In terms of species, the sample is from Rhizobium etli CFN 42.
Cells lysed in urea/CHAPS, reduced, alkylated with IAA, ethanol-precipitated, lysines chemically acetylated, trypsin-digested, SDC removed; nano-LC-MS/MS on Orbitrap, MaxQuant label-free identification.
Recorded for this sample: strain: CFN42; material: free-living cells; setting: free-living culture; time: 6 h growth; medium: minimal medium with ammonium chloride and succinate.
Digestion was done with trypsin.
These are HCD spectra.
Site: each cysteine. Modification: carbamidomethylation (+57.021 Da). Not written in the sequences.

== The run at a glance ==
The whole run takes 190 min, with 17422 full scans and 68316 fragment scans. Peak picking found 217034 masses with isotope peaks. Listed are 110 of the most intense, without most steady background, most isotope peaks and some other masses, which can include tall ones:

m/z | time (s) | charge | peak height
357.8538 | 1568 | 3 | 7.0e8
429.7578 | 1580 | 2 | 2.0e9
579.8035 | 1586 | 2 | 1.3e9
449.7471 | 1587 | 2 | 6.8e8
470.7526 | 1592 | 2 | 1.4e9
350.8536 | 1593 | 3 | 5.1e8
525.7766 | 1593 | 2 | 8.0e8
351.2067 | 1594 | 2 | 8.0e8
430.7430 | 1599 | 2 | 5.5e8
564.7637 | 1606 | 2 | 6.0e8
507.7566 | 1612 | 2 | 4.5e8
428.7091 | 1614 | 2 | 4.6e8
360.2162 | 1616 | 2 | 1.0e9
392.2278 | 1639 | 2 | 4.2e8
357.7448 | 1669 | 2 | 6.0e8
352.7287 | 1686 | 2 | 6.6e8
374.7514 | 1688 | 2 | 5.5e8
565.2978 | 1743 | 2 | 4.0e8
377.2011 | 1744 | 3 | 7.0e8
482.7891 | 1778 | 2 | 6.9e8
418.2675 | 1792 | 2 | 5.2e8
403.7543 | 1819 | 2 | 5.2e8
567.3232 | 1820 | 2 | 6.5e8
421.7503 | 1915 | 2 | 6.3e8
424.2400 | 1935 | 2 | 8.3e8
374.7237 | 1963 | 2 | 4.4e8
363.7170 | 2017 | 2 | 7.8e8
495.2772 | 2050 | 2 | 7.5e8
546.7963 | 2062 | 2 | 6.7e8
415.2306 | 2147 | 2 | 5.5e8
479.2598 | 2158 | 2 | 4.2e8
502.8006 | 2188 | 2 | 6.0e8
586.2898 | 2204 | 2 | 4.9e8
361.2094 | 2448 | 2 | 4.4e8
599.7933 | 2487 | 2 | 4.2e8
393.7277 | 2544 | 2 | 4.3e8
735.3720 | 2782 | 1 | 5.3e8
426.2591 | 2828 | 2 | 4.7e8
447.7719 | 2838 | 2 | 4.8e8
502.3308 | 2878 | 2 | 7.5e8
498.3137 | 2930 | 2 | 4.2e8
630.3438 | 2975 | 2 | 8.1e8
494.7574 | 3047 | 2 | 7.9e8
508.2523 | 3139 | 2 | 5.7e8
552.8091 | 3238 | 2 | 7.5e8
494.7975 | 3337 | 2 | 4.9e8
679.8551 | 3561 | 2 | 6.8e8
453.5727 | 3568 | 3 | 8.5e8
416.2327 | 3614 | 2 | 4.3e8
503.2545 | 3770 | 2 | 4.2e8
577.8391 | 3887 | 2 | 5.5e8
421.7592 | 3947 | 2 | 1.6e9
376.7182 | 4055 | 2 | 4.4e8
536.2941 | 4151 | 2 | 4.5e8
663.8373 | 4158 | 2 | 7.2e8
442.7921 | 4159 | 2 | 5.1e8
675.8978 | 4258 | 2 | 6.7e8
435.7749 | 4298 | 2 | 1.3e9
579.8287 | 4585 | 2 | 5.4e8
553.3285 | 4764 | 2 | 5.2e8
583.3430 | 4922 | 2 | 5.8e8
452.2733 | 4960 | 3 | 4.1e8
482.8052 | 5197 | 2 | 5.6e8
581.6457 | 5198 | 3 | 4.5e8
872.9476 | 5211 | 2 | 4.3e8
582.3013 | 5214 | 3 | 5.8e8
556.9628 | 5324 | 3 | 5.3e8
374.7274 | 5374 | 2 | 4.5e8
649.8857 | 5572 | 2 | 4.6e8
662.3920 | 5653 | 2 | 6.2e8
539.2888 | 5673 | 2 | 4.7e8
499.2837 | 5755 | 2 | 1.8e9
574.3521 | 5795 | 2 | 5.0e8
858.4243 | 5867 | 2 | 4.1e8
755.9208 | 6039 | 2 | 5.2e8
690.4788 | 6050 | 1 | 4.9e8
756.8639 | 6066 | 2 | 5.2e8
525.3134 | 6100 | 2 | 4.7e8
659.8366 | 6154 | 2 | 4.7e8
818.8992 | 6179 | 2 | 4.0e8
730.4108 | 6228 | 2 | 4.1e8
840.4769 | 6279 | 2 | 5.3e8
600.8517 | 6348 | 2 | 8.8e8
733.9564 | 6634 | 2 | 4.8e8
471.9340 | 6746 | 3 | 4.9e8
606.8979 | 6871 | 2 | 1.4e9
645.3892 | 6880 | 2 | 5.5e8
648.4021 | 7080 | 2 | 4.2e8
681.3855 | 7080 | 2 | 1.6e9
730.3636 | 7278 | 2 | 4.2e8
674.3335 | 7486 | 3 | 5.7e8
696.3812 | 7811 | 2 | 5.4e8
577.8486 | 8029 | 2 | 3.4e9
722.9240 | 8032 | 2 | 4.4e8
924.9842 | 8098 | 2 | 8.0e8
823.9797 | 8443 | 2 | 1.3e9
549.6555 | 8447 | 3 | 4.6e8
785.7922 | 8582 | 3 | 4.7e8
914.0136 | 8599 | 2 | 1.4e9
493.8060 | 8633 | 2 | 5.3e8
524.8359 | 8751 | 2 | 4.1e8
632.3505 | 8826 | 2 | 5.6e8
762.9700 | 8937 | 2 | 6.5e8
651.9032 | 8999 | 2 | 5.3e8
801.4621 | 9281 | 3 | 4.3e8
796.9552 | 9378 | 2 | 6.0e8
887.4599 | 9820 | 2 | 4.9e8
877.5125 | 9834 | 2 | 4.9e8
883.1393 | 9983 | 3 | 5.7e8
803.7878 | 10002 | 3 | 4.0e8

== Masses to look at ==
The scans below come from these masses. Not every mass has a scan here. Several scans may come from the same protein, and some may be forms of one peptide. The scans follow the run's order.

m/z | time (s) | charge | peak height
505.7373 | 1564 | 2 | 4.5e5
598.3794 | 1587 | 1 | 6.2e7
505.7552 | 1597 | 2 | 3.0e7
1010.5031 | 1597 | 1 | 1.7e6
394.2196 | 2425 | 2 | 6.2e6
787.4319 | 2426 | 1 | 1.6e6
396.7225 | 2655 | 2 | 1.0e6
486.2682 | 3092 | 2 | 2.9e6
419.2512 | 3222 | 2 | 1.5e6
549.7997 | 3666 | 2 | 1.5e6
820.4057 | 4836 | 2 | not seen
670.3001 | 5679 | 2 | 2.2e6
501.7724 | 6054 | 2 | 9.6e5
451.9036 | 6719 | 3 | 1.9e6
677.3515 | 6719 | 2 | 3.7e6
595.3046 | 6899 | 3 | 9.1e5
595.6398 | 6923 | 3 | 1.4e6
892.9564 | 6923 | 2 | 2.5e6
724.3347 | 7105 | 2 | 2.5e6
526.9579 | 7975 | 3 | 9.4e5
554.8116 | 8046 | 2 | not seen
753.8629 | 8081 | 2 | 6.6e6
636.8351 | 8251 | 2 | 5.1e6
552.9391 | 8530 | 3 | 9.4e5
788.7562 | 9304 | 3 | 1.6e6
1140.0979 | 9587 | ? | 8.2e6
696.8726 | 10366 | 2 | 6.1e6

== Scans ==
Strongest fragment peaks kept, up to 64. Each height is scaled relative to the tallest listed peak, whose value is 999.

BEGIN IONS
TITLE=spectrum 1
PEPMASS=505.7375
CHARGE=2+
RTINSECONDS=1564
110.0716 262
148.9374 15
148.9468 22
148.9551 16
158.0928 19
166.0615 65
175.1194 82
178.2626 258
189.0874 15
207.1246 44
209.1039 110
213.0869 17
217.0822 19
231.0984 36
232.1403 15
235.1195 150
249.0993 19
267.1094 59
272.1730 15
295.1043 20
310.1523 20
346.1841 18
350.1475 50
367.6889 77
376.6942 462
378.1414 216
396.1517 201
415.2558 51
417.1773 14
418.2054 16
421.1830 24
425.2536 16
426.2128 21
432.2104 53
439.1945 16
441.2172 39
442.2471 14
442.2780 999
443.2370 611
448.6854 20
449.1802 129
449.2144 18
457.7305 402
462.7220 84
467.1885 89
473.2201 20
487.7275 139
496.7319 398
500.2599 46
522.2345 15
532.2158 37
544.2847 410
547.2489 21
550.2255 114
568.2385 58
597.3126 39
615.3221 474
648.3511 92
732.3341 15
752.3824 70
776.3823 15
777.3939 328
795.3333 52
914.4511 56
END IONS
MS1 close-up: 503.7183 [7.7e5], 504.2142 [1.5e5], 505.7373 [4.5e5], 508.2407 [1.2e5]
Putative peptide: EEHATPGGGR
P(correct): 99%
Close rivals: none in contention
From: Hypothetical conserved protein (RHE_CH02466, Q2K7E3)
Peak labels:
| m/z | ion |
|---|---|
| 175.1194 | y1+ |
| 232.1403 | y2+ |
| 346.1841 | y4+ |
| 443.2370 | y5+ |
| 544.2847 | y6+ |
| 615.3221 | y7+ |
| 752.3824 | y8+ |
| 376.6942 | y8++ |
| 441.2172 | y9++ |
| 396.1517 | b3+ |
| 467.1885 | b4+ |
| 568.2385 | b5+ |
| 158.0928 | y1-NH3+ |
| 426.2128 | y5-NH3+ |
| 597.3126 | y7-H2O+ |
| 367.6889 | y8-H2O++ |
| 432.2104 | y9-H2O++ |
| 378.1414 | b3-H2O+ |
| 449.1802 | b4-H2O+ |
| 550.2255 | b5-H2O+ |
| 231.0984 | a2+ |
| 439.1945 | a4+ |
| 496.7319 | p-H2O++ |
| 209.1039 | internal HA |
| 249.0993 | internal EH-H2O |
| 267.1094 | internal EH |
| 310.1523 | internal HAT |
| 110.0716 | imm(H) |

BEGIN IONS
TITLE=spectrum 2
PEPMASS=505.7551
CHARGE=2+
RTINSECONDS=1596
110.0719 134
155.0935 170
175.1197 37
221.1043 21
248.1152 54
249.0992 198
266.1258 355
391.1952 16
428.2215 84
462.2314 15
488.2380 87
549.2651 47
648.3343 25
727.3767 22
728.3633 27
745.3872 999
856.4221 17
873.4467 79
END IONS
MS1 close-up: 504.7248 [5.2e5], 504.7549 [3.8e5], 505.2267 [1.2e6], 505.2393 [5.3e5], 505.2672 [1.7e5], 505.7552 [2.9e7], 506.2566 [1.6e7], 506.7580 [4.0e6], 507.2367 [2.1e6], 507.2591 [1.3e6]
Putative peptide: HQPVSASER
P(correct): 99%
Close rivals: none in contention
From: Transcriptional regulator protein, TetR family (RHE_CH03689, Q2K3Z2)
Peak labels:
| m/z | ion |
|---|---|
| 175.1197 | y1+ |
| 391.1952 | y3+ |
| 462.2314 | y4+ |
| 549.2651 | y5+ |
| 648.3343 | y6+ |
| 745.3872 | y7+ |
| 873.4467 | y8+ |
| 266.1258 | b2+ |
| 727.3767 | y7-H2O+ |
| 728.3633 | y7-NH3+ |
| 856.4221 | y8-NH3+ |
| 428.2215 | y8-H2O++ |
| 248.1152 | b2-H2O+ |
| 249.0992 | b2-NH3+ |
| 110.0719 | imm(H) |

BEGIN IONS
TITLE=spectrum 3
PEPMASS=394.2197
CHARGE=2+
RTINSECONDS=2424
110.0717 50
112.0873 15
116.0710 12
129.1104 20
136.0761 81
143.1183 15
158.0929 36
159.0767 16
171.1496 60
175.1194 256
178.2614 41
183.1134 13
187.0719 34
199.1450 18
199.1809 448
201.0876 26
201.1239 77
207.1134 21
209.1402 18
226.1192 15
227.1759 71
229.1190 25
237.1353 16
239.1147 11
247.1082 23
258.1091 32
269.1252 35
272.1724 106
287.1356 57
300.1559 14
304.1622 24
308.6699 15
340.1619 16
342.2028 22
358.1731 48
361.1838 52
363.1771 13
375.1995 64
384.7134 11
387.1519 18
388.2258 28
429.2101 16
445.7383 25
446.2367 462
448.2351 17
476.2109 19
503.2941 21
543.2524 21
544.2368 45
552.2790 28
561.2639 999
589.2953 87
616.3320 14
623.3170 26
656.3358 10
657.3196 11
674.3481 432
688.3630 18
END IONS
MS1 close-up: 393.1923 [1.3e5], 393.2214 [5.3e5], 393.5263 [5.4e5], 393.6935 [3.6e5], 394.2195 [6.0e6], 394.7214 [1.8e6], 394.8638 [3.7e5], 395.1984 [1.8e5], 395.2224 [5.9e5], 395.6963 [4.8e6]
Putative peptide: ILDAAER
P(correct): 99%
Close rivals: none in contention
From: Transcriptional regulator protein, TetR family (RHE_CH03689, Q2K3Z2)
Peak labels:
| m/z | ion |
|---|---|
| 175.1194 | y1+ |
| 304.1622 | y2+ |
| 375.1995 | y3+ |
| 446.2367 | y4+ |
| 561.2639 | y5+ |
| 674.3481 | y6+ |
| 227.1759 | b2+ |
| 342.2028 | b3+ |
| 158.0929 | y1-NH3+ |
| 287.1356 | y2-NH3+ |
| 358.1731 | y3-NH3+ |
| 429.2101 | y4-NH3+ |
| 543.2524 | y5-H2O+ |
| 544.2368 | y5-NH3+ |
| 656.3358 | y6-H2O+ |
| 657.3196 | y6-NH3+ |
| 199.1809 | a2+ |
| 159.0767 | internal DA-CO |
| 187.0719 | internal DA |
| 201.0876 | internal AE |
| 201.1239 | internal LD-CO |
| 229.1190 | internal LD |
| 258.1091 | internal DAA |
| 300.1559 | internal LDA |
| 387.1519 | internal DAAE |
| 112.0873 | imm(R-NH3) |

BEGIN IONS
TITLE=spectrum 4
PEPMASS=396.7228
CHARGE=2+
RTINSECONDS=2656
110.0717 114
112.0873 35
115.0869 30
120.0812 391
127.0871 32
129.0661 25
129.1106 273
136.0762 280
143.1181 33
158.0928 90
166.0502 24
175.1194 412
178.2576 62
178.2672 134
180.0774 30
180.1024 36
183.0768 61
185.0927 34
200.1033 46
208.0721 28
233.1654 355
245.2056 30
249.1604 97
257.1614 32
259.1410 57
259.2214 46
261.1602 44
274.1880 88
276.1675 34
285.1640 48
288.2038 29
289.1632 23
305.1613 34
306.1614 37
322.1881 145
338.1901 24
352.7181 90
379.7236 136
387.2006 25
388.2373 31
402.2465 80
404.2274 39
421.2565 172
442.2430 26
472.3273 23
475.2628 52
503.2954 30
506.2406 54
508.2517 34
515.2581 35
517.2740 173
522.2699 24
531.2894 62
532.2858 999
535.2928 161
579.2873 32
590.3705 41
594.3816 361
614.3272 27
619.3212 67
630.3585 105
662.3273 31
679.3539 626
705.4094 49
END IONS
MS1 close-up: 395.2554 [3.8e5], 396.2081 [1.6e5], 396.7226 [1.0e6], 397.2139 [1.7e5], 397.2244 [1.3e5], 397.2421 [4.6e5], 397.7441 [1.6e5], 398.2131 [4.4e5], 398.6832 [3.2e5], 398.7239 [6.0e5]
Putative peptide: IFGAQTR
P(correct): 99%
Close rivals: none in contention
From: Molecular chaperone protein, DnaJ family (dnaJ2, Q2KBN6)
Peak labels:
| m/z | ion |
|---|---|
| 175.1194 | y1+ |
| 276.1675 | y2+ |
| 404.2274 | y3+ |
| 475.2628 | y4+ |
| 532.2858 | y5+ |
| 679.3539 | y6+ |
| 261.1602 | b2+ |
| 517.2740 | b5+ |
| 158.0928 | y1-NH3+ |
| 259.1410 | y2-NH3+ |
| 387.2006 | y3-NH3+ |
| 515.2581 | y5-NH3+ |
| 662.3273 | y6-NH3+ |
| 233.1654 | a2+ |
| 129.0661 | internal GA |
| 200.1033 | internal AQ |
| 112.0873 | imm(R-NH3) |
| 120.0812 | imm(F) |

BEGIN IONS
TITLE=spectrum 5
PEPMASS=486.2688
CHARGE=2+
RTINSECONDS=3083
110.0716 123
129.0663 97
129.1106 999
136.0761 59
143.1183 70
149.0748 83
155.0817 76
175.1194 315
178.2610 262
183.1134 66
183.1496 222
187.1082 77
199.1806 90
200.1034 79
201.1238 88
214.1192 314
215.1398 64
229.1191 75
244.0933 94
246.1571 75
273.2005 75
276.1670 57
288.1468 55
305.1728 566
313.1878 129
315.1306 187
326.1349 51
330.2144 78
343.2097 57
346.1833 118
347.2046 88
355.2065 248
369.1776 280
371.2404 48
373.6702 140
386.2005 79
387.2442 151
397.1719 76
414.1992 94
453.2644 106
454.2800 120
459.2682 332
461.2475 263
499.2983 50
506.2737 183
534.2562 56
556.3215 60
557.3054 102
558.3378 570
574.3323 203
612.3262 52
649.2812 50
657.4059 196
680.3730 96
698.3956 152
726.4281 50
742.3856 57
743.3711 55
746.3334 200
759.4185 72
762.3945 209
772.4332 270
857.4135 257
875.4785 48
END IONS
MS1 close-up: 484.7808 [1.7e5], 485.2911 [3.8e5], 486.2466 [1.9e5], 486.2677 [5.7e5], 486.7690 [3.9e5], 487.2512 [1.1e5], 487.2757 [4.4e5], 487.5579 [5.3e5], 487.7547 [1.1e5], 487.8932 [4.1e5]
Putative peptide: AGADVVINGR
P(correct): 99%
Close rivals: none in contention
From: Probable 3-oxoacyl-[acyl-carrier protein] reductase protein (RHE_CH01048, Q2KBC9)
Peak labels:
| m/z | ion |
|---|---|
| 175.1194 | y1+ |
| 346.1833 | y3+ |
| 459.2682 | y4+ |
| 558.3378 | y5+ |
| 657.4059 | y6+ |
| 772.4332 | y7+ |
| 129.0663 | b2+ |
| 200.1034 | b3+ |
| 315.1306 | b4+ |
| 414.1992 | b5+ |
| 244.0933 | internal GAD |

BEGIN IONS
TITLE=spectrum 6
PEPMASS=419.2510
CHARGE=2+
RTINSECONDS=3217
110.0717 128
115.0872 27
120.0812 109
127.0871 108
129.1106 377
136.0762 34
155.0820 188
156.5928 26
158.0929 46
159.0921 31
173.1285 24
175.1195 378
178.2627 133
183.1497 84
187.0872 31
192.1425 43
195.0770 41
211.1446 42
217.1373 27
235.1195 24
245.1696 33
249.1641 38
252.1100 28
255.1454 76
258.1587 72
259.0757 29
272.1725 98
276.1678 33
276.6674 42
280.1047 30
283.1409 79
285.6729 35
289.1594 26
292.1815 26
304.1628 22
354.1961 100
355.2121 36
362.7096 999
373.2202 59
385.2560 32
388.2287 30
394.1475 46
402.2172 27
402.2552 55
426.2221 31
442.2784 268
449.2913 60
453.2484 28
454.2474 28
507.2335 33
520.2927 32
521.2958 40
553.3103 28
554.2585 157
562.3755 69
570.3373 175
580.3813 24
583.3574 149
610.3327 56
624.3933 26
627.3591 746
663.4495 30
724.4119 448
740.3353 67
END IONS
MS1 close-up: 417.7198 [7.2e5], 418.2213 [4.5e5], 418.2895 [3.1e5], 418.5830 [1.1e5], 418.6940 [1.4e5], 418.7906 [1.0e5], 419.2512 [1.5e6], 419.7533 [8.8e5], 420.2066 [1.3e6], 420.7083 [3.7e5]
Putative peptide: IPGQGLPR
P(correct): 99%
Close rivals: none in contention
From: Molecular chaperone protein, DnaJ family (dnaJ2, Q2KBN6)
Peak labels:
| m/z | ion |
|---|---|
| 175.1195 | y1+ |
| 272.1725 | y2+ |
| 385.2560 | y3+ |
| 442.2784 | y4+ |
| 570.3373 | y5+ |
| 285.6729 | y5++ |
| 627.3591 | y6+ |
| 724.4119 | y7+ |
| 362.7096 | y7++ |
| 211.1446 | b2+ |
| 453.2484 | b5+ |
| 158.0929 | y1-NH3+ |
| 255.1454 | y2-NH3+ |
| 553.3103 | y5-NH3+ |
| 610.3327 | y6-NH3+ |
| 354.1961 | y7-NH3++ |
| 183.1497 | a2+ |
| 127.0871 | internal PG-CO |
| 155.0820 | internal PG |
| 283.1409 | internal PGQ |

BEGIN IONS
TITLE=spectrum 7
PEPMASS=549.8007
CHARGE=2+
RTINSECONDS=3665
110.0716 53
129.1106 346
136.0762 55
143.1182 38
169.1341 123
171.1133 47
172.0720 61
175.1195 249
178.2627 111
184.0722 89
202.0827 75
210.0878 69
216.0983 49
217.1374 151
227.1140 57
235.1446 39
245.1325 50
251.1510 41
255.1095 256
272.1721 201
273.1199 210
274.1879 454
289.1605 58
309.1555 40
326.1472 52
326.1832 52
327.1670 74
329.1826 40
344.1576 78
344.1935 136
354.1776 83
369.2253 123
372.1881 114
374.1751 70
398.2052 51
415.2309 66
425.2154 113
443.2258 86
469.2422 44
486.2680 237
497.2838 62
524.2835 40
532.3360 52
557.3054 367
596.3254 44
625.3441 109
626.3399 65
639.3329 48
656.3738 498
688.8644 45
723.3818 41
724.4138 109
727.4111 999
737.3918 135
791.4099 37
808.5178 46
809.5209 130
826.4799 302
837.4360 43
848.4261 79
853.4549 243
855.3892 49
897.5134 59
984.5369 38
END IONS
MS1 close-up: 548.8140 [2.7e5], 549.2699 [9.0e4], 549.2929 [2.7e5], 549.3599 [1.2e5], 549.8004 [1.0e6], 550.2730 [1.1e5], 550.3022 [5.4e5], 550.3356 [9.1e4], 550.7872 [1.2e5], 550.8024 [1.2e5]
Putative peptide: GGSAVAVAPDVR
P(correct): 99%
Close rivals: none in contention
From: Cytochrome-c-type biogenesis protein (ccsA, Q2K8T6)
Peak labels:
| m/z | ion |
|---|---|
| 175.1195 | y1+ |
| 274.1879 | y2+ |
| 486.2680 | y4+ |
| 557.3054 | y5+ |
| 656.3738 | y6+ |
| 727.4111 | y7+ |
| 826.4799 | y8+ |
| 897.5134 | y9+ |
| 202.0827 | b3+ |
| 273.1199 | b4+ |
| 372.1881 | b5+ |
| 443.2258 | b6+ |
| 469.2422 | y4-NH3+ |
| 184.0722 | b3-H2O+ |
| 255.1095 | b4-H2O+ |
| 354.1776 | b5-H2O+ |
| 425.2154 | b6-H2O+ |
| 524.2835 | b7-H2O+ |
| 344.1935 | a5+ |
| 415.2309 | a6+ |
| 143.1182 | internal AV-CO |
| 171.1133 | internal AV |
| 216.0983 | internal GSA |
| 329.1826 | internal SAVA |
Likely also present: LMEVQQPPR/2 at m/z 549.29, with b2+ 245.1325, y2+ 272.1721, y3+ 369.2253, b3+ 374.1751, y4+ 497.2838, y5+ 625.3441, y6+ 724.4138, y7+ 853.4549

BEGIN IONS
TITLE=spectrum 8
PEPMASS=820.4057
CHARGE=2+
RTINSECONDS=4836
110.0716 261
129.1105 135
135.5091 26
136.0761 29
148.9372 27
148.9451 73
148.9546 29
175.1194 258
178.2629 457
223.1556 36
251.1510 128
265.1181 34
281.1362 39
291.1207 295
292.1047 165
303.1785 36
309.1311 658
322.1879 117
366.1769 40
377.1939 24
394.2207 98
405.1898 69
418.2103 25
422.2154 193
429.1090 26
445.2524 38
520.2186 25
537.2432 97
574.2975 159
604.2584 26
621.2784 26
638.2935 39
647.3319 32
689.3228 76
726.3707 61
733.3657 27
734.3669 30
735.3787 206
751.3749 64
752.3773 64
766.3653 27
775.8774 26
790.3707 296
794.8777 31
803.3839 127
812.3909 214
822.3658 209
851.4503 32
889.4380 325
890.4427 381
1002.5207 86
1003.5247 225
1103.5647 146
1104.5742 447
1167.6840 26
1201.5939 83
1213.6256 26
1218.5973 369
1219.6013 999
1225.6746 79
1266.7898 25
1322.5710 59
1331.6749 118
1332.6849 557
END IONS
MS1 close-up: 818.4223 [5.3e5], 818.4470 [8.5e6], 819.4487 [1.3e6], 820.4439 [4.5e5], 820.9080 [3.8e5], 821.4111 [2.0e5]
Putative peptide: GNHLDTLVTDEAAGAR
P(correct): 99%
Close rivals: none in contention
From: Transcriptional regulator protein, CRP family (RHE_PB00075, Q2K1Z8)
Peak labels:
| m/z | ion |
|---|---|
| 175.1194 | y1+ |
| 303.1785 | y3+ |
| 445.2524 | y5+ |
| 574.2975 | y6+ |
| 689.3228 | y7+ |
| 790.3707 | y8+ |
| 889.4380 | y9+ |
| 1002.5207 | y10+ |
| 1103.5647 | y11+ |
| 1218.5973 | y12+ |
| 1331.6749 | y13+ |
| 309.1311 | b3+ |
| 422.2154 | b4+ |
| 537.2432 | b5+ |
| 638.2935 | b6+ |
| 751.3749 | b7+ |
| 291.1207 | b3-H2O+ |
| 292.1047 | b3-NH3+ |
| 405.1898 | b4-NH3+ |
| 520.2186 | b5-NH3+ |
| 733.3657 | b7-H2O+ |
| 281.1362 | a3+ |
| 394.2207 | a4+ |
| 223.1556 | internal HL-CO |
| 251.1510 | internal HL |
| 366.1769 | internal HLD |
| 110.0716 | imm(H) |

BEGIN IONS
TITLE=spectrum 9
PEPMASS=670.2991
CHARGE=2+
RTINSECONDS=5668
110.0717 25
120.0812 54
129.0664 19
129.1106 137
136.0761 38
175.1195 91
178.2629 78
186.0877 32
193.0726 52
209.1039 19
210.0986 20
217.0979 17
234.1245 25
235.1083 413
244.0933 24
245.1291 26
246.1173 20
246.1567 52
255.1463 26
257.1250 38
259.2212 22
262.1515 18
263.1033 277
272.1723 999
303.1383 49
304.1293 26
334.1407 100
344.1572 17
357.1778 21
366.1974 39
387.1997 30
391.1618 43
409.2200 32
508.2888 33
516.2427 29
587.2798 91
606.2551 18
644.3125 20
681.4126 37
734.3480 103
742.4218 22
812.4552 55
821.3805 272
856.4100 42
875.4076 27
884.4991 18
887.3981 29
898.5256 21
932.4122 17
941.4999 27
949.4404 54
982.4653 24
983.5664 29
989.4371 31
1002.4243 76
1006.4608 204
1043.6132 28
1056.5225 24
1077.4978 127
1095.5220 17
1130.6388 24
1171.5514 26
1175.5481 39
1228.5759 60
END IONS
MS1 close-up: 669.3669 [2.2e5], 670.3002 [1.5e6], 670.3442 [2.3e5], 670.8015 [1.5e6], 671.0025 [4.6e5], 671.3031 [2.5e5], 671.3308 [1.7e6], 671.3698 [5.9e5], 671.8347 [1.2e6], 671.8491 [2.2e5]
Putative peptide: DFAGQSFAEDPR
P(correct): 99%
Close rivals: none in contention
From: Hypothetical conserved protein (RHE_PE00383, Q2K124)
Peak labels:
| m/z | ion |
|---|---|
| 175.1195 | y1+ |
| 272.1723 | y2+ |
| 387.1997 | y3+ |
| 516.2427 | y4+ |
| 587.2798 | y5+ |
| 734.3480 | y6+ |
| 821.3805 | y7+ |
| 949.4404 | y8+ |
| 1006.4608 | y9+ |
| 1077.4978 | y10+ |
| 263.1033 | b2+ |
| 334.1407 | b3+ |
| 391.1618 | b4+ |
| 606.2551 | b6+ |
| 255.1463 | y2-NH3+ |
| 932.4122 | y8-NH3+ |
| 989.4371 | y9-NH3+ |
| 235.1083 | a2+ |
| 129.0664 | internal AG |
| 186.0877 | internal GQ |
| 257.1250 | internal AGQ |
| 344.1572 | internal AGQS |
| 120.0812 | imm(F) |

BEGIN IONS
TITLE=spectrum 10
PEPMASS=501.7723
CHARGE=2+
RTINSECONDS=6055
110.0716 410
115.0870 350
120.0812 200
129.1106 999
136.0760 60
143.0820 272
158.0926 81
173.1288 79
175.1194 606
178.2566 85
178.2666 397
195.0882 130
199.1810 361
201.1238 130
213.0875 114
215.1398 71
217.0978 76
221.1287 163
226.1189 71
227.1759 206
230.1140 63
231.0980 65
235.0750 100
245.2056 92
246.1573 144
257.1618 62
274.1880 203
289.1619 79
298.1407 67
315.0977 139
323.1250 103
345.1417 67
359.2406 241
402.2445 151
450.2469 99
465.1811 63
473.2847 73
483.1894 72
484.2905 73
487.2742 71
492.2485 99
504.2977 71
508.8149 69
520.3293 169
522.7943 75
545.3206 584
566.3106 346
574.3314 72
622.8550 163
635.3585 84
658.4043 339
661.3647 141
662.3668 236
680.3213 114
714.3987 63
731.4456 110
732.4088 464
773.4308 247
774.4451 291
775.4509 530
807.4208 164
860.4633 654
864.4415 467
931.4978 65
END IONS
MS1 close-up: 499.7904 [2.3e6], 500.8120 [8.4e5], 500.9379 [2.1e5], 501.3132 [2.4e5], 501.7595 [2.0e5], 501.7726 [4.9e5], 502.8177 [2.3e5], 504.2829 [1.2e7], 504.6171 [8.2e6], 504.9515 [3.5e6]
Putative peptide: AASDLWLAR
P(correct): 99%
Close rivals: none in contention
From: UPF0102 protein RHE_CH00320 (RHE_CH00320, Q2KDE4) (or a close relative)
Peak labels:
| m/z | ion |
|---|---|
| 175.1194 | y1+ |
| 246.1573 | y2+ |
| 359.2406 | y3+ |
| 545.3206 | y4+ |
| 658.4043 | y5+ |
| 773.4308 | y6+ |
| 860.4633 | y7+ |
| 931.4978 | y8+ |
| 143.0820 | b2+ |
| 230.1140 | b3+ |
| 345.1417 | b4+ |
| 158.0926 | y1-NH3+ |
| 115.0870 | a2+ |
| 484.2905 | internal LWLA |

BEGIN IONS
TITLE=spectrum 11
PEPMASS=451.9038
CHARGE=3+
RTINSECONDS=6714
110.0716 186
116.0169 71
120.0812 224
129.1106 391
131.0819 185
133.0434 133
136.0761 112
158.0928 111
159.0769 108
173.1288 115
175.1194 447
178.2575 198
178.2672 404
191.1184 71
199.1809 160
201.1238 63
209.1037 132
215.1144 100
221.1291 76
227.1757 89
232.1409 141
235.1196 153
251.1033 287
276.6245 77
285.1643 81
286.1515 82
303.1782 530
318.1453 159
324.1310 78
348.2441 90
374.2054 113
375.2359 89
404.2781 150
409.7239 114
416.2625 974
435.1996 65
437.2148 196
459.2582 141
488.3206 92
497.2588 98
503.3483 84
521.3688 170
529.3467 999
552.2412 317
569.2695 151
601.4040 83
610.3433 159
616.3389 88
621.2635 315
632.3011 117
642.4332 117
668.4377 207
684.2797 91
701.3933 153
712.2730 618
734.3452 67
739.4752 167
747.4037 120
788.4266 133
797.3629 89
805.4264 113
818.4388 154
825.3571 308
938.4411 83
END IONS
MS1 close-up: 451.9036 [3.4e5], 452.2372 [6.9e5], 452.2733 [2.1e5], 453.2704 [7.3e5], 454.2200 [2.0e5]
Putative peptide: HADLDCILLAGR
P(correct): 99%
Close rivals: none in contention
From: Probable L-fucose dehydrogenase protein (RHE_CH00494, Q2KCX1)
Peak labels:
| m/z | ion |
|---|---|
| 175.1194 | y1+ |
| 232.1409 | y2+ |
| 303.1782 | y3+ |
| 416.2625 | y4+ |
| 529.3467 | y5+ |
| 642.4332 | y6+ |
| 209.1037 | b2+ |
| 324.1310 | b3+ |
| 437.2148 | b4+ |
| 552.2412 | b5+ |
| 276.6245 | b5++ |
| 712.2730 | b6+ |
| 825.3571 | b7+ |
| 938.4411 | b8+ |
| 158.0928 | y1-NH3+ |
| 215.1144 | y2-NH3+ |
| 286.1515 | y3-NH3+ |
| 684.2797 | a6+ |
| 797.3629 | a7+ |
| 199.1809 | internal IL-CO |
| 227.1757 | internal IL |
| 110.0716 | imm(H) |
| 133.0434 | imm(C(cam)) |
Likely also present: SAEDAVNSLVAHINHAR/4 at m/z 451.73, with b2+ 159.0769, y4+ 497.2588, y5+ 610.3433, y6+ 747.4037, y7+ 818.4388

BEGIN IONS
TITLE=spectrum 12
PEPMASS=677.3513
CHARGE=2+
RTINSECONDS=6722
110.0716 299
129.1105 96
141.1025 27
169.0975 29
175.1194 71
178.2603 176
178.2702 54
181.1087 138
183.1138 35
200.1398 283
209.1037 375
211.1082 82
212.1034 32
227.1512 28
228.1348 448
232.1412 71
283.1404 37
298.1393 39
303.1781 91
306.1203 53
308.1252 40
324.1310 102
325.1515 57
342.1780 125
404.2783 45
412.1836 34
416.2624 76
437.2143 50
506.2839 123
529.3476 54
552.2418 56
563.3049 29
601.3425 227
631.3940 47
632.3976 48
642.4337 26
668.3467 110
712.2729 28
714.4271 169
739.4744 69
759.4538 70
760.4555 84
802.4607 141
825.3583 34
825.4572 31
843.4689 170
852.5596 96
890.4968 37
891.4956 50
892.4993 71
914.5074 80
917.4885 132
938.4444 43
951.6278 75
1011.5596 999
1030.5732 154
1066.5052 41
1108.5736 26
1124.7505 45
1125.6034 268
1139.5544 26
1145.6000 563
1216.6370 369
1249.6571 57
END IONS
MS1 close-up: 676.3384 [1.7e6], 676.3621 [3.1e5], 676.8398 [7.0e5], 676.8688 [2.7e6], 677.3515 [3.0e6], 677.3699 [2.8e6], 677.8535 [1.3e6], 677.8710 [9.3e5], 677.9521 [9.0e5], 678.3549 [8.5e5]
Same neutral mass as scan 11, in a different charge state and at about the same time. Shared peaks include that scan's b7+, b8+, y1+, y2+, y3+, y4+, y5+ and y6+.
Putative peptide: HADLDCILLAGR
P(correct): 99%
Close rivals: none in contention
From: Probable L-fucose dehydrogenase protein (RHE_CH00494, Q2KCX1)
Peak labels:
| m/z | ion |
|---|---|
| 175.1194 | y1+ |
| 232.1412 | y2+ |
| 303.1781 | y3+ |
| 416.2624 | y4+ |
| 529.3476 | y5+ |
| 642.4337 | y6+ |
| 802.4607 | y7+ |
| 917.4885 | y8+ |
| 1030.5732 | y9+ |
| 1145.6000 | y10+ |
| 1216.6370 | y11+ |
| 209.1037 | b2+ |
| 324.1310 | b3+ |
| 437.2143 | b4+ |
| 552.2418 | b5+ |
| 712.2729 | b6+ |
| 825.3583 | b7+ |
| 938.4444 | b8+ |
| 306.1203 | b3-H2O+ |
| 181.1087 | a2+ |
| 668.3467 | p-H2O++ |
| 110.0716 | imm(H) |

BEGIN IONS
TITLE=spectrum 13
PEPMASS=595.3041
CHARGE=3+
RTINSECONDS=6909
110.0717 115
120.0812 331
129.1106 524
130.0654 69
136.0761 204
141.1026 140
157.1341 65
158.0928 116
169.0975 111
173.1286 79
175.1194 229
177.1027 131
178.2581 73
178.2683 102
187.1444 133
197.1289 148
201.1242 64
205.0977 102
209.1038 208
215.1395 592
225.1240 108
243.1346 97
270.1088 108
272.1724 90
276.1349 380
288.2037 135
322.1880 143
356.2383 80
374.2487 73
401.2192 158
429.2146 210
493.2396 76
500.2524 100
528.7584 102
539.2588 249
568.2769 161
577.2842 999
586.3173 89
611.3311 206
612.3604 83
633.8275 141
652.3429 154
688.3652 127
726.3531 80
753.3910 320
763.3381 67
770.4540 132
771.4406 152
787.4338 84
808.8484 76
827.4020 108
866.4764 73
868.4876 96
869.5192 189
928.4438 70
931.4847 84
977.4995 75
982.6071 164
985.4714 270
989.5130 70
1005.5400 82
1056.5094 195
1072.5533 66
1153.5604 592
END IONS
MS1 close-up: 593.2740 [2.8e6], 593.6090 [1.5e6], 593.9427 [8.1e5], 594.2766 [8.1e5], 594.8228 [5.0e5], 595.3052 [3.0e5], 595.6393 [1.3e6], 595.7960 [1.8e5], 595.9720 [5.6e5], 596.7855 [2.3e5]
Putative peptide: EIGFALPAGTTDGHEIR
P(correct): 99%
Close rivals: none in contention
From: Molecular chaperone protein, DnaJ family (dnaJ2, Q2KBN6)
Peak labels:
| m/z | ion |
|---|---|
| 175.1194 | y1+ |
| 288.2037 | y2+ |
| 611.3311 | y5+ |
| 726.3531 | y6+ |
| 827.4020 | y7+ |
| 928.4438 | y8+ |
| 985.4714 | y9+ |
| 493.2396 | y9++ |
| 1056.5094 | y10+ |
| 528.7584 | y10++ |
| 1153.5604 | y11+ |
| 577.2842 | y11++ |
| 633.8275 | y12++ |
| 243.1346 | b2+ |
| 158.0928 | y1-NH3+ |
| 568.2769 | y11-H2O++ |
| 225.1240 | b2-H2O+ |
| 429.2146 | b4-H2O+ |
| 500.2524 | b5-H2O+ |
| 215.1395 | a2+ |
| 141.1026 | internal PA-CO |
| 169.0975 | internal PA |
| 177.1027 | internal GF-CO |
| 205.0977 | internal GF |
| 276.1349 | internal GFA |
| 110.0717 | imm(H) |
| 120.0812 | imm(F) |

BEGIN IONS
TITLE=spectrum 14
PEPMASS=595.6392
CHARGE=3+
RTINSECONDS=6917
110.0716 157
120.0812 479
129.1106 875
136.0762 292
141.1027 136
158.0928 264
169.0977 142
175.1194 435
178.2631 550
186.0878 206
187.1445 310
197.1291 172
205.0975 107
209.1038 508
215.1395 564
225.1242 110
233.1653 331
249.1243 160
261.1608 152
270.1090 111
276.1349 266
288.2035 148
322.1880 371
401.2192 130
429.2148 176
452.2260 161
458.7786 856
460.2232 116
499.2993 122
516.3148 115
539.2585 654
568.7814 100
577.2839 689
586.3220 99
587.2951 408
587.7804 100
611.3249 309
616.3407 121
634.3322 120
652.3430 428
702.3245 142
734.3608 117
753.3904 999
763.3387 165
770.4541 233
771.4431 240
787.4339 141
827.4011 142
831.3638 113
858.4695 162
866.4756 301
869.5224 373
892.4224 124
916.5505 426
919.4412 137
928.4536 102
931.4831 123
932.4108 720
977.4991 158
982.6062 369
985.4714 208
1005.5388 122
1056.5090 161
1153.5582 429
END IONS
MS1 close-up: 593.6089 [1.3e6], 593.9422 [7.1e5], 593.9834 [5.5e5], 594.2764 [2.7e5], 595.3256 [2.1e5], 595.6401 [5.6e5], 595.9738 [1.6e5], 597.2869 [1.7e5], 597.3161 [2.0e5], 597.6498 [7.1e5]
Putative peptide: EIGFALPAGTTDGHEIR picked at isotope +1
P(correct): 99%
Close rivals: none in contention
From: Molecular chaperone protein, DnaJ family (dnaJ2, Q2KBN6)
Peak labels:
| m/z | ion |
|---|---|
| 175.1194 | y1+ |
| 288.2035 | y2+ |
| 611.3249 | y5+ |
| 827.4011 | y7+ |
| 928.4536 | y8+ |
| 985.4714 | y9+ |
| 1056.5090 | y10+ |
| 1153.5582 | y11+ |
| 577.2839 | y11++ |
| 158.0928 | y1-NH3+ |
| 734.3608 | y14-NH3++ |
| 225.1242 | b2-H2O+ |
| 429.2148 | b4-H2O+ |
| 215.1395 | a2+ |
| 276.1349 | internal GFA |
| 110.0716 | imm(H) |
| 120.0812 | imm(F) |

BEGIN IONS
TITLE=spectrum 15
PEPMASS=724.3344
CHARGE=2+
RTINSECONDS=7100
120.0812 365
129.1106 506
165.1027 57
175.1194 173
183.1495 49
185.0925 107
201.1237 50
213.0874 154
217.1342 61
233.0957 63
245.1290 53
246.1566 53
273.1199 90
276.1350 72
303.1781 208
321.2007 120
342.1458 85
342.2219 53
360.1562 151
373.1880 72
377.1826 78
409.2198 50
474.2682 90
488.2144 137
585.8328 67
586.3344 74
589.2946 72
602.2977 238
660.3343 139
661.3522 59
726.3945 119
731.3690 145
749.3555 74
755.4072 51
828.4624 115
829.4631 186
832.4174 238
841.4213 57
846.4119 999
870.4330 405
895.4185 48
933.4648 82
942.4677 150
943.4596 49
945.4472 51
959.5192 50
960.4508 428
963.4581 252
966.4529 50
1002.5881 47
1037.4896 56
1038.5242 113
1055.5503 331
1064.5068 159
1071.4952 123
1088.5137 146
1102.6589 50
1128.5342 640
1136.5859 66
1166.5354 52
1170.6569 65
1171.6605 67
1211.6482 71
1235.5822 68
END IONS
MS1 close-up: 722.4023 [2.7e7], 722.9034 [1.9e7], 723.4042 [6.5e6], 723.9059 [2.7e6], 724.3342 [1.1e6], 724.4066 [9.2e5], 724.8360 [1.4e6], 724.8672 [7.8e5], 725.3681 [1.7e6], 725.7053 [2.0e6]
Putative peptide: DPFQNPFPSDGAR
P(correct): 99%
Close rivals: none in contention
From: Hypothetical conserved protein (RHE_PE00383, Q2K124)
Peak labels:
| m/z | ion |
|---|---|
| 175.1194 | y1+ |
| 246.1566 | y2+ |
| 303.1781 | y3+ |
| 749.3555 | y7+ |
| 846.4119 | y8+ |
| 960.4508 | y9+ |
| 1088.5137 | y10+ |
| 1235.5822 | y11+ |
| 213.0874 | b2+ |
| 360.1562 | b3+ |
| 488.2144 | b4+ |
| 1071.4952 | y10-NH3+ |
| 342.1458 | b3-H2O+ |
| 185.0925 | a2+ |
| 373.1880 | internal PFQ |
| 120.0812 | imm(F) |

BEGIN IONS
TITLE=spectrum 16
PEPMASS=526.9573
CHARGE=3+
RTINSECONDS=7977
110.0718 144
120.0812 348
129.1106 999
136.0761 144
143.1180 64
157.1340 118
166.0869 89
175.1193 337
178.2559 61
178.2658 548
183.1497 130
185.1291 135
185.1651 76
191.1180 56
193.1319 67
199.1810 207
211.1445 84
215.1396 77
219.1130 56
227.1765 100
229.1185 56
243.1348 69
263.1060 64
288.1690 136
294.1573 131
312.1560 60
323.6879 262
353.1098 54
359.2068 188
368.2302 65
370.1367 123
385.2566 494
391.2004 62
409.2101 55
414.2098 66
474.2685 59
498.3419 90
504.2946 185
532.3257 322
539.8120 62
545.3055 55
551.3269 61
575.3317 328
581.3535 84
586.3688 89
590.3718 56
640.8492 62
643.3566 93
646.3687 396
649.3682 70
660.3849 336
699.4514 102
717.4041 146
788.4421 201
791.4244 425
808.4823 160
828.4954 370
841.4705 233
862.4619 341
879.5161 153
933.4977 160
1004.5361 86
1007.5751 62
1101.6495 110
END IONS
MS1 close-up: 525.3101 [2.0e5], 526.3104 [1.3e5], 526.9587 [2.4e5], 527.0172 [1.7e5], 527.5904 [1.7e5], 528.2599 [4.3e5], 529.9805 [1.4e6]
Putative peptide: HGVPLAAAAMQFPLR
P(correct): 99%
Close rivals: none in contention
From: Probable L-fucose dehydrogenase protein (RHE_CH00494, Q2KCX1)
Peak labels:
| m/z | ion |
|---|---|
| 175.1193 | y1+ |
| 385.2566 | y3+ |
| 193.1319 | y3++ |
| 532.3257 | y4+ |
| 660.3849 | y5+ |
| 791.4244 | y6+ |
| 862.4619 | y7+ |
| 933.4977 | y8+ |
| 1004.5361 | y9+ |
| 643.3566 | y12++ |
| 294.1573 | b3+ |
| 504.2946 | b5+ |
| 575.3317 | b6+ |
| 288.1690 | b6++ |
| 646.3687 | b7+ |
| 323.6879 | b7++ |
| 717.4041 | b8+ |
| 359.2068 | b8++ |
| 788.4421 | b9+ |
| 368.2302 | y3-NH3+ |
| 157.1340 | internal LA-CO |
| 183.1497 | internal PL-CO |
| 185.1291 | internal LA |
| 211.1445 | internal PL |
| 110.0718 | imm(H) |
| 120.0812 | imm(F) |

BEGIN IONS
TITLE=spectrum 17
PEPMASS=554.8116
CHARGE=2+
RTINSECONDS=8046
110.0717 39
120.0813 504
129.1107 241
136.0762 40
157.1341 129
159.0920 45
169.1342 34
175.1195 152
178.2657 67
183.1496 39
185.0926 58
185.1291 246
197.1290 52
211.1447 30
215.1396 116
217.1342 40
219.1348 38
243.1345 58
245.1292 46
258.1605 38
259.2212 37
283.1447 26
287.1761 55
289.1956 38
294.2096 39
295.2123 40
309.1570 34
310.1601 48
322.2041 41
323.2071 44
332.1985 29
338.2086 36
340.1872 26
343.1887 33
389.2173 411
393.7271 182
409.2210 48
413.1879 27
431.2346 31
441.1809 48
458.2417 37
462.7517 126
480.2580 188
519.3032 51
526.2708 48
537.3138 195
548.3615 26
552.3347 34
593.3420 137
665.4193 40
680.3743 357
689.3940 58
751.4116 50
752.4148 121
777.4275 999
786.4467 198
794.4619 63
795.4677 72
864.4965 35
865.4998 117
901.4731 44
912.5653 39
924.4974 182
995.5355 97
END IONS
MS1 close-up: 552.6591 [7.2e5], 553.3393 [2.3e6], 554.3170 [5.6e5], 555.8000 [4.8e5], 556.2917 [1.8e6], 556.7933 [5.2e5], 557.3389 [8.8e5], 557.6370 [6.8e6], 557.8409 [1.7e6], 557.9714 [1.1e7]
Putative peptide: LAFPSLAAYR
P(correct): 99%
Close rivals: none in contention
From: Hypothetical conserved protein (RHE_PE00383, Q2K124)
Peak labels:
| m/z | ion |
|---|---|
| 175.1195 | y1+ |
| 409.2210 | y3+ |
| 480.2580 | y4+ |
| 593.3420 | y5+ |
| 680.3743 | y6+ |
| 777.4275 | y7+ |
| 389.2173 | y7++ |
| 924.4974 | y8+ |
| 462.7517 | y8++ |
| 995.5355 | y9+ |
| 185.1291 | b2+ |
| 332.1985 | b3+ |
| 157.1341 | a2+ |
| 185.0926 | internal PS |
| 217.1342 | internal FP-CO |
| 245.1292 | internal FP |
| 120.0813 | imm(F) |
| 136.0762 | imm(Y) |

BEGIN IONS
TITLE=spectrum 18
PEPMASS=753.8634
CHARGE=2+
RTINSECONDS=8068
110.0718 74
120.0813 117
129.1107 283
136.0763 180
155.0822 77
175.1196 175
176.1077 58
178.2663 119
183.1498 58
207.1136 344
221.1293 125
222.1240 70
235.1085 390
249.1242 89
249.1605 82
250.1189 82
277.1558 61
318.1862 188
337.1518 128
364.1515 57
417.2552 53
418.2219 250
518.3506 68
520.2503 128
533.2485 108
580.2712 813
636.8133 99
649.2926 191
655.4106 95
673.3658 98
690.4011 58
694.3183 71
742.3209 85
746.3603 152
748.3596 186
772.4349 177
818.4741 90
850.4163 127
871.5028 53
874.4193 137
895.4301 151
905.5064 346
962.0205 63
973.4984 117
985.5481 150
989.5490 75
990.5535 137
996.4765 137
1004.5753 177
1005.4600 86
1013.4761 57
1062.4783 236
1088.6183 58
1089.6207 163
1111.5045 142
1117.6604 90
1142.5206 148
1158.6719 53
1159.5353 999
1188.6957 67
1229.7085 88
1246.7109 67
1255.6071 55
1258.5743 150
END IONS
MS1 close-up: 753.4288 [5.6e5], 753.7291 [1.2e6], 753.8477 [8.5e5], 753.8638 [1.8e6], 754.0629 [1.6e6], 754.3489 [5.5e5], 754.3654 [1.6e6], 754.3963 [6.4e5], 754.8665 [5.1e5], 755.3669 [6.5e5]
Putative peptide: AYLPGMQNVDWGR
P(correct): 99%
Close rivals: none in contention
From: Probable 3-oxoacyl-[acyl-carrier protein] reductase protein (RHE_CH01048, Q2KBC9)
Peak labels:
| m/z | ion |
|---|---|
| 175.1196 | y1+ |
| 418.2219 | y3+ |
| 533.2485 | y4+ |
| 746.3603 | y6+ |
| 874.4193 | y7+ |
| 1005.4600 | y8+ |
| 1062.4783 | y9+ |
| 1159.5353 | y10+ |
| 580.2712 | y10++ |
| 636.8133 | y11++ |
| 235.1085 | b2+ |
| 207.1136 | a2+ |
| 155.0822 | internal PG |
| 249.1605 | internal YL-CO |
| 277.1558 | internal YL |
| 136.0763 | imm(Y) |

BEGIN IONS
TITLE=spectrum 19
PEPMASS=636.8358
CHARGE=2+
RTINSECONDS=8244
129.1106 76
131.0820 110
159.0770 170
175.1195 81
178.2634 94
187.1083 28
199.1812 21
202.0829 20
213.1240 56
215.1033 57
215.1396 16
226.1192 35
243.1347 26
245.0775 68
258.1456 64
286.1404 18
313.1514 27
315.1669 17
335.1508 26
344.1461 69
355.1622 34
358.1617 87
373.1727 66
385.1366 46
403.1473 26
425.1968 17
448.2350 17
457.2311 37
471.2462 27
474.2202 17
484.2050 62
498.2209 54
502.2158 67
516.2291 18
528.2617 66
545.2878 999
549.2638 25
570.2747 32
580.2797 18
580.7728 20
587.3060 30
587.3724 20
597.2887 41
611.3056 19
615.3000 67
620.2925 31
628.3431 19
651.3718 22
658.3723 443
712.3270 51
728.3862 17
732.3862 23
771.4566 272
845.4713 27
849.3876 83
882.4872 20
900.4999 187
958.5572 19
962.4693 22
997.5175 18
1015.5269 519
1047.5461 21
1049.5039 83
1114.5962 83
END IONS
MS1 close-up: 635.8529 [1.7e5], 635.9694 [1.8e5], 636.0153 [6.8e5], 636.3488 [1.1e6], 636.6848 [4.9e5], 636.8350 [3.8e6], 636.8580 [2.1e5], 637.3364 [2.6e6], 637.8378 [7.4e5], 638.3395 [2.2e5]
Putative peptide: SAVDELLPLCR
P(correct): 99%
Close rivals: none in contention
From: Probable L-fucose dehydrogenase protein (RHE_CH00494, Q2KCX1)
Peak labels:
| m/z | ion |
|---|---|
| 175.1195 | y1+ |
| 335.1508 | y2+ |
| 448.2350 | y3+ |
| 545.2878 | y4+ |
| 658.3723 | y5+ |
| 771.4566 | y6+ |
| 900.4999 | y7+ |
| 1015.5269 | y8+ |
| 1114.5962 | y9+ |
| 159.0770 | b2+ |
| 258.1456 | b3+ |
| 373.1727 | b4+ |
| 502.2158 | b5+ |
| 615.3000 | b6+ |
| 728.3862 | b7+ |
| 528.2617 | y4-NH3+ |
| 882.4872 | y7-H2O+ |
| 997.5175 | y8-H2O+ |
| 355.1622 | b4-H2O+ |
| 484.2050 | b5-H2O+ |
| 597.2887 | b6-H2O+ |
| 131.0820 | a2+ |
| 474.2202 | a5+ |
| 587.3060 | a6+ |
| 187.1083 | internal VD-CO |
| 215.1033 | internal VD |
| 215.1396 | internal EL-CO |
| 243.1347 | internal EL |
| 245.0775 | internal DE |
| 286.1404 | internal AVD |
| 344.1461 | internal VDE |
| 358.1617 | internal DEL |
| 457.2311 | internal VDEL |
| 471.2462 | internal DELL |

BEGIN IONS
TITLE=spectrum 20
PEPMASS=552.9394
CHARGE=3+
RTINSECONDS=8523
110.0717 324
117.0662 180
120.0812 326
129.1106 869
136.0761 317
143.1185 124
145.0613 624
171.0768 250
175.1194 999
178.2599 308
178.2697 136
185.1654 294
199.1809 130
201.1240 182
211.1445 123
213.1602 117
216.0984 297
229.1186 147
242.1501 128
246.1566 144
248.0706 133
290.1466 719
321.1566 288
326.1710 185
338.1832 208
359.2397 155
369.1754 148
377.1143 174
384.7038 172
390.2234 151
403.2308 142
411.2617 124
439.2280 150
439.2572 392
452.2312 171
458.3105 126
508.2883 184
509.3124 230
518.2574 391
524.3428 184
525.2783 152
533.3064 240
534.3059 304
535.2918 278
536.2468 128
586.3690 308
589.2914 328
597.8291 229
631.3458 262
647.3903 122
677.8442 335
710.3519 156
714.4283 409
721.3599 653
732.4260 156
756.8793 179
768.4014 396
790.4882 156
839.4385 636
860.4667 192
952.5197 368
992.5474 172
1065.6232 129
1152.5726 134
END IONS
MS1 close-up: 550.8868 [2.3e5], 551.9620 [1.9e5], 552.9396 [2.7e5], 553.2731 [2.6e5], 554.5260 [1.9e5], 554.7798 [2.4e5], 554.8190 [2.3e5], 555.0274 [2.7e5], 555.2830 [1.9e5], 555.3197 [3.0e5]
Putative peptide: SGASCELLAHLLDDR
P(correct): 99%
Close rivals: none in contention
From: Transcriptional regulator protein, CRP family (RHE_PB00075, Q2K1Z8)
Peak labels:
| m/z | ion |
|---|---|
| 175.1194 | y1+ |
| 290.1466 | y2+ |
| 518.2574 | y4+ |
| 631.3458 | y5+ |
| 768.4014 | y6+ |
| 384.7038 | y6++ |
| 839.4385 | y7+ |
| 952.5197 | y8+ |
| 533.3064 | y9++ |
| 597.8291 | y10++ |
| 677.8442 | y11++ |
| 721.3599 | y12++ |
| 756.8793 | y13++ |
| 145.0613 | b2+ |
| 216.0984 | b3+ |
| 117.0662 | a2+ |
| 201.1240 | internal LD-CO |
| 229.1186 | internal LD |
| 248.0706 | internal SC |
| 377.1143 | internal SCE |
| 110.0717 | imm(H) |

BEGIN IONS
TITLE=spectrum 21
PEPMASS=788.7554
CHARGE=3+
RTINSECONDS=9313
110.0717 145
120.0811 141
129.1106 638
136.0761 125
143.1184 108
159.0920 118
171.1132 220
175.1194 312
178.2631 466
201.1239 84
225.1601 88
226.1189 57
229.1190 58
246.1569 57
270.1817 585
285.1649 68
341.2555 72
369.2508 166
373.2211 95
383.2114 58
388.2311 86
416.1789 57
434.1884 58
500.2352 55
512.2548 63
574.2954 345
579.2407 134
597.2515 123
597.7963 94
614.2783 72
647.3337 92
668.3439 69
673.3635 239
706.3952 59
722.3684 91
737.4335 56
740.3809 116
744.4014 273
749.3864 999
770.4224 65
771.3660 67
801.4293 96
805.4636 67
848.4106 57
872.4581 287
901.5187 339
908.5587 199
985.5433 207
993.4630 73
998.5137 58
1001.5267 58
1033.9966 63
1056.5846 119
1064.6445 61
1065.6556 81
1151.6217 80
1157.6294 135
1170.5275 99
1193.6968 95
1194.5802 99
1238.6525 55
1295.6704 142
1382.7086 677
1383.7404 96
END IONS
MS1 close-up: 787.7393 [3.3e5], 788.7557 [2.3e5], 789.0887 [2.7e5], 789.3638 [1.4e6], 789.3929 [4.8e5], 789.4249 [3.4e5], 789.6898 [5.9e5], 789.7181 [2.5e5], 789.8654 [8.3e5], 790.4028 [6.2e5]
Putative peptide: AVVVPTVSDNPQTALQAVGEAAAR
P(correct): 99%
Close rivals: none in contention
From: Transcriptional regulator protein, CRP family (RHE_PB00075, Q2K1Z8)
Peak labels:
| m/z | ion |
|---|---|
| 175.1194 | y1+ |
| 246.1569 | y2+ |
| 388.2311 | y4+ |
| 574.2954 | y6+ |
| 673.3635 | y7+ |
| 744.4014 | y8+ |
| 872.4581 | y9+ |
| 985.5433 | y10+ |
| 1056.5846 | y11+ |
| 1157.6294 | y12+ |
| 998.5137 | y20++ |
| 171.1132 | b2+ |
| 270.1817 | b3+ |
| 369.2508 | b4+ |
| 740.3809 | y15-NH3++ |
| 143.1184 | a2+ |
| 341.2555 | a4+ |
| 416.1789 | internal VSDN |
| 500.2352 | internal PTVSD |
| 614.2783 | internal PTVSDN |

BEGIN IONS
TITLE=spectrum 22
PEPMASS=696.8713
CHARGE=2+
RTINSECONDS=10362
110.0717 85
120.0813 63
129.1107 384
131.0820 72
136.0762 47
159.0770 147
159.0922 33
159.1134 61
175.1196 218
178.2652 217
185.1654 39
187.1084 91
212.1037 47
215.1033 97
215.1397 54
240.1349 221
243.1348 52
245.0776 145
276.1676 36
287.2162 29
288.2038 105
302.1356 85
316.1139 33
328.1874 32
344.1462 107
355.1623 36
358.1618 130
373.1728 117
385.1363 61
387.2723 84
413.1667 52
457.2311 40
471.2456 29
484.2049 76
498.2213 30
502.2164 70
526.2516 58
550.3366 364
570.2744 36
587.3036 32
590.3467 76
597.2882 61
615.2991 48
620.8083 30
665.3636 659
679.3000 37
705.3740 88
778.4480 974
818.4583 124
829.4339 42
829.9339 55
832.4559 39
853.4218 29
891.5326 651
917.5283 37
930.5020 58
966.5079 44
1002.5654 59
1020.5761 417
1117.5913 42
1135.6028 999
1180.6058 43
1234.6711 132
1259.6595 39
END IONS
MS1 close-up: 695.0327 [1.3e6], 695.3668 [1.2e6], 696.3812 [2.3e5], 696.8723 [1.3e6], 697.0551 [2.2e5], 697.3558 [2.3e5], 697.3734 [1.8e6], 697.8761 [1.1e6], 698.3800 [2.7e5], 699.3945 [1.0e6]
Putative peptide: ASVDELIDYVIR
P(correct): 99%
Close rivals: none in contention
From: Transcriptional regulator protein, TetR family (RHE_CH03689, Q2K3Z2)
Peak labels:
| m/z | ion |
|---|---|
| 175.1196 | y1+ |
| 288.2038 | y2+ |
| 387.2723 | y3+ |
| 550.3366 | y4+ |
| 665.3636 | y5+ |
| 778.4480 | y6+ |
| 891.5326 | y7+ |
| 1020.5761 | y8+ |
| 1135.6028 | y9+ |
| 1234.6711 | y10+ |
| 159.0770 | b2+ |
| 373.1728 | b4+ |
| 502.2164 | b5+ |
| 615.2991 | b6+ |
| 1002.5654 | y8-H2O+ |
| 1117.5913 | y9-H2O+ |
| 240.1349 | b3-H2O+ |
| 355.1623 | b4-H2O+ |
| 484.2049 | b5-H2O+ |
| 597.2882 | b6-H2O+ |
| 131.0820 | a2+ |
| 587.3036 | a6+ |
| 159.1134 | internal SV-CO |
| 187.1084 | internal SV |
| 215.1033 | internal VD |
| 215.1397 | internal EL-CO |
| 243.1348 | internal EL |
| 245.0776 | internal DE |
| 302.1356 | internal SVD |
| 344.1462 | internal VDE |
| 358.1618 | internal DEL |
| 457.2311 | internal VDEL |
| 471.2456 | internal DELI |
| 136.0762 | imm(Y) |

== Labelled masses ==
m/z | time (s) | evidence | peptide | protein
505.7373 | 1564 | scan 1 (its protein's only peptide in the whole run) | EEHATPGGGR | Hypothetical conserved protein (Q2K7E3) (rests on one peptide)
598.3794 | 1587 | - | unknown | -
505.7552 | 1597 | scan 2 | HQPVSASER | Transcriptional regulator protein, TetR family (Q2K3Z2)
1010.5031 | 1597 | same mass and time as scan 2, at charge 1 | HQPVSASER | Transcriptional regulator protein, TetR family (Q2K3Z2)
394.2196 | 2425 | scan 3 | ILDAAER | Transcriptional regulator protein, TetR family (Q2K3Z2)
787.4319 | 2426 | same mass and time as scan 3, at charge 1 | ILDAAER | Transcriptional regulator protein, TetR family (Q2K3Z2)
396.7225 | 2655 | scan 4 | IFGAQTR | dnaJ2
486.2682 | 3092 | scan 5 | AGADVVINGR | Probable 3-oxoacyl-[acyl-carrier protein] reductase protein (Q2KBC9)
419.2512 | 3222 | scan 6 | IPGQGLPR | dnaJ2
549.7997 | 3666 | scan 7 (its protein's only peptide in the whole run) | GGSAVAVAPDVR | ccsA (rests on one peptide)
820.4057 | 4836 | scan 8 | GNHLDTLVTDEAAGAR | Transcriptional regulator protein, CRP family (Q2K1Z8)
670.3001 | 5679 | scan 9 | DFAGQSFAEDPR | Hypothetical conserved protein (Q2K124)
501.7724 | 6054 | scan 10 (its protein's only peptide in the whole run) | AASDLWLAR | RHE_CH00320 (or a close relative) (rests on one peptide)
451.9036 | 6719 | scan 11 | HADLDCILLAGR | Probable L-fucose dehydrogenase protein (Q2KCX1)
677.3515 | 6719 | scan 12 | HADLDCILLAGR | Probable L-fucose dehydrogenase protein (Q2KCX1)
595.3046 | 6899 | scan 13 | EIGFALPAGTTDGHEIR | dnaJ2
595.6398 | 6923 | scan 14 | EIGFALPAGTTDGHEIR picked at isotope +1 | dnaJ2
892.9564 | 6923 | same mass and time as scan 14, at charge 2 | EIGFALPAGTTDGHEIR picked at isotope +1 | dnaJ2
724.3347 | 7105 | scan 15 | DPFQNPFPSDGAR | Hypothetical conserved protein (Q2K124)
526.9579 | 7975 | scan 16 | HGVPLAAAAMQFPLR | Probable L-fucose dehydrogenase protein (Q2KCX1)
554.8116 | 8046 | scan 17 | LAFPSLAAYR | Hypothetical conserved protein (Q2K124)
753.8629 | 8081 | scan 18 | AYLPGMQNVDWGR | Probable 3-oxoacyl-[acyl-carrier protein] reductase protein (Q2KBC9)
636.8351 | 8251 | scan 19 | SAVDELLPLCR | Probable L-fucose dehydrogenase protein (Q2KCX1)
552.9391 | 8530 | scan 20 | SGASCELLAHLLDDR | Transcriptional regulator protein, CRP family (Q2K1Z8)
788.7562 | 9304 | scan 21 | AVVVPTVSDNPQTALQAVGEAAAR | Transcriptional regulator protein, CRP family (Q2K1Z8)
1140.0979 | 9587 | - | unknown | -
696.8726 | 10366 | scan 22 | ASVDELIDYVIR | Transcriptional regulator protein, TetR family (Q2K3Z2)

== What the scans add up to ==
- Scans 2, 3 and 22: 3 peptides of Transcriptional regulator protein, TetR family (RHE_CH03689, Q2K3Z2). These scans cover residues 20-26, 83-91 and 187-198 of its 202 residues.
- Scans 4, 6, 13 and 14: 3 peptides of Molecular chaperone protein, DnaJ family (dnaJ2, Q2KBN6). These scans cover residues 137-143, 257-273 and 350-357 of its 394 residues.
- Scans 5 and 18: 2 peptides of Probable 3-oxoacyl-[acyl-carrier protein] reductase protein (RHE_CH01048, Q2KBC9). These scans cover residues 30-39 and 123-135 of its 263 residues.
- Scans 8, 20 and 21: 3 peptides of Transcriptional regulator protein, CRP family (RHE_PB00075, Q2K1Z8). These scans cover residues 91-114, 249-263 and 308-323 of its 335 residues.
- Scans 9, 15 and 17: 3 peptides of Hypothetical conserved protein (RHE_PE00383, Q2K124). These scans cover residues 3-15, 63-72 and 81-92 of its 160 residues.
- Scans 11, 12, 16 and 19: 3 peptides of Probable L-fucose dehydrogenase protein (RHE_CH00494, Q2KCX1). These scans cover residues 194-205, 212-222 and 272-286 of its 339 residues.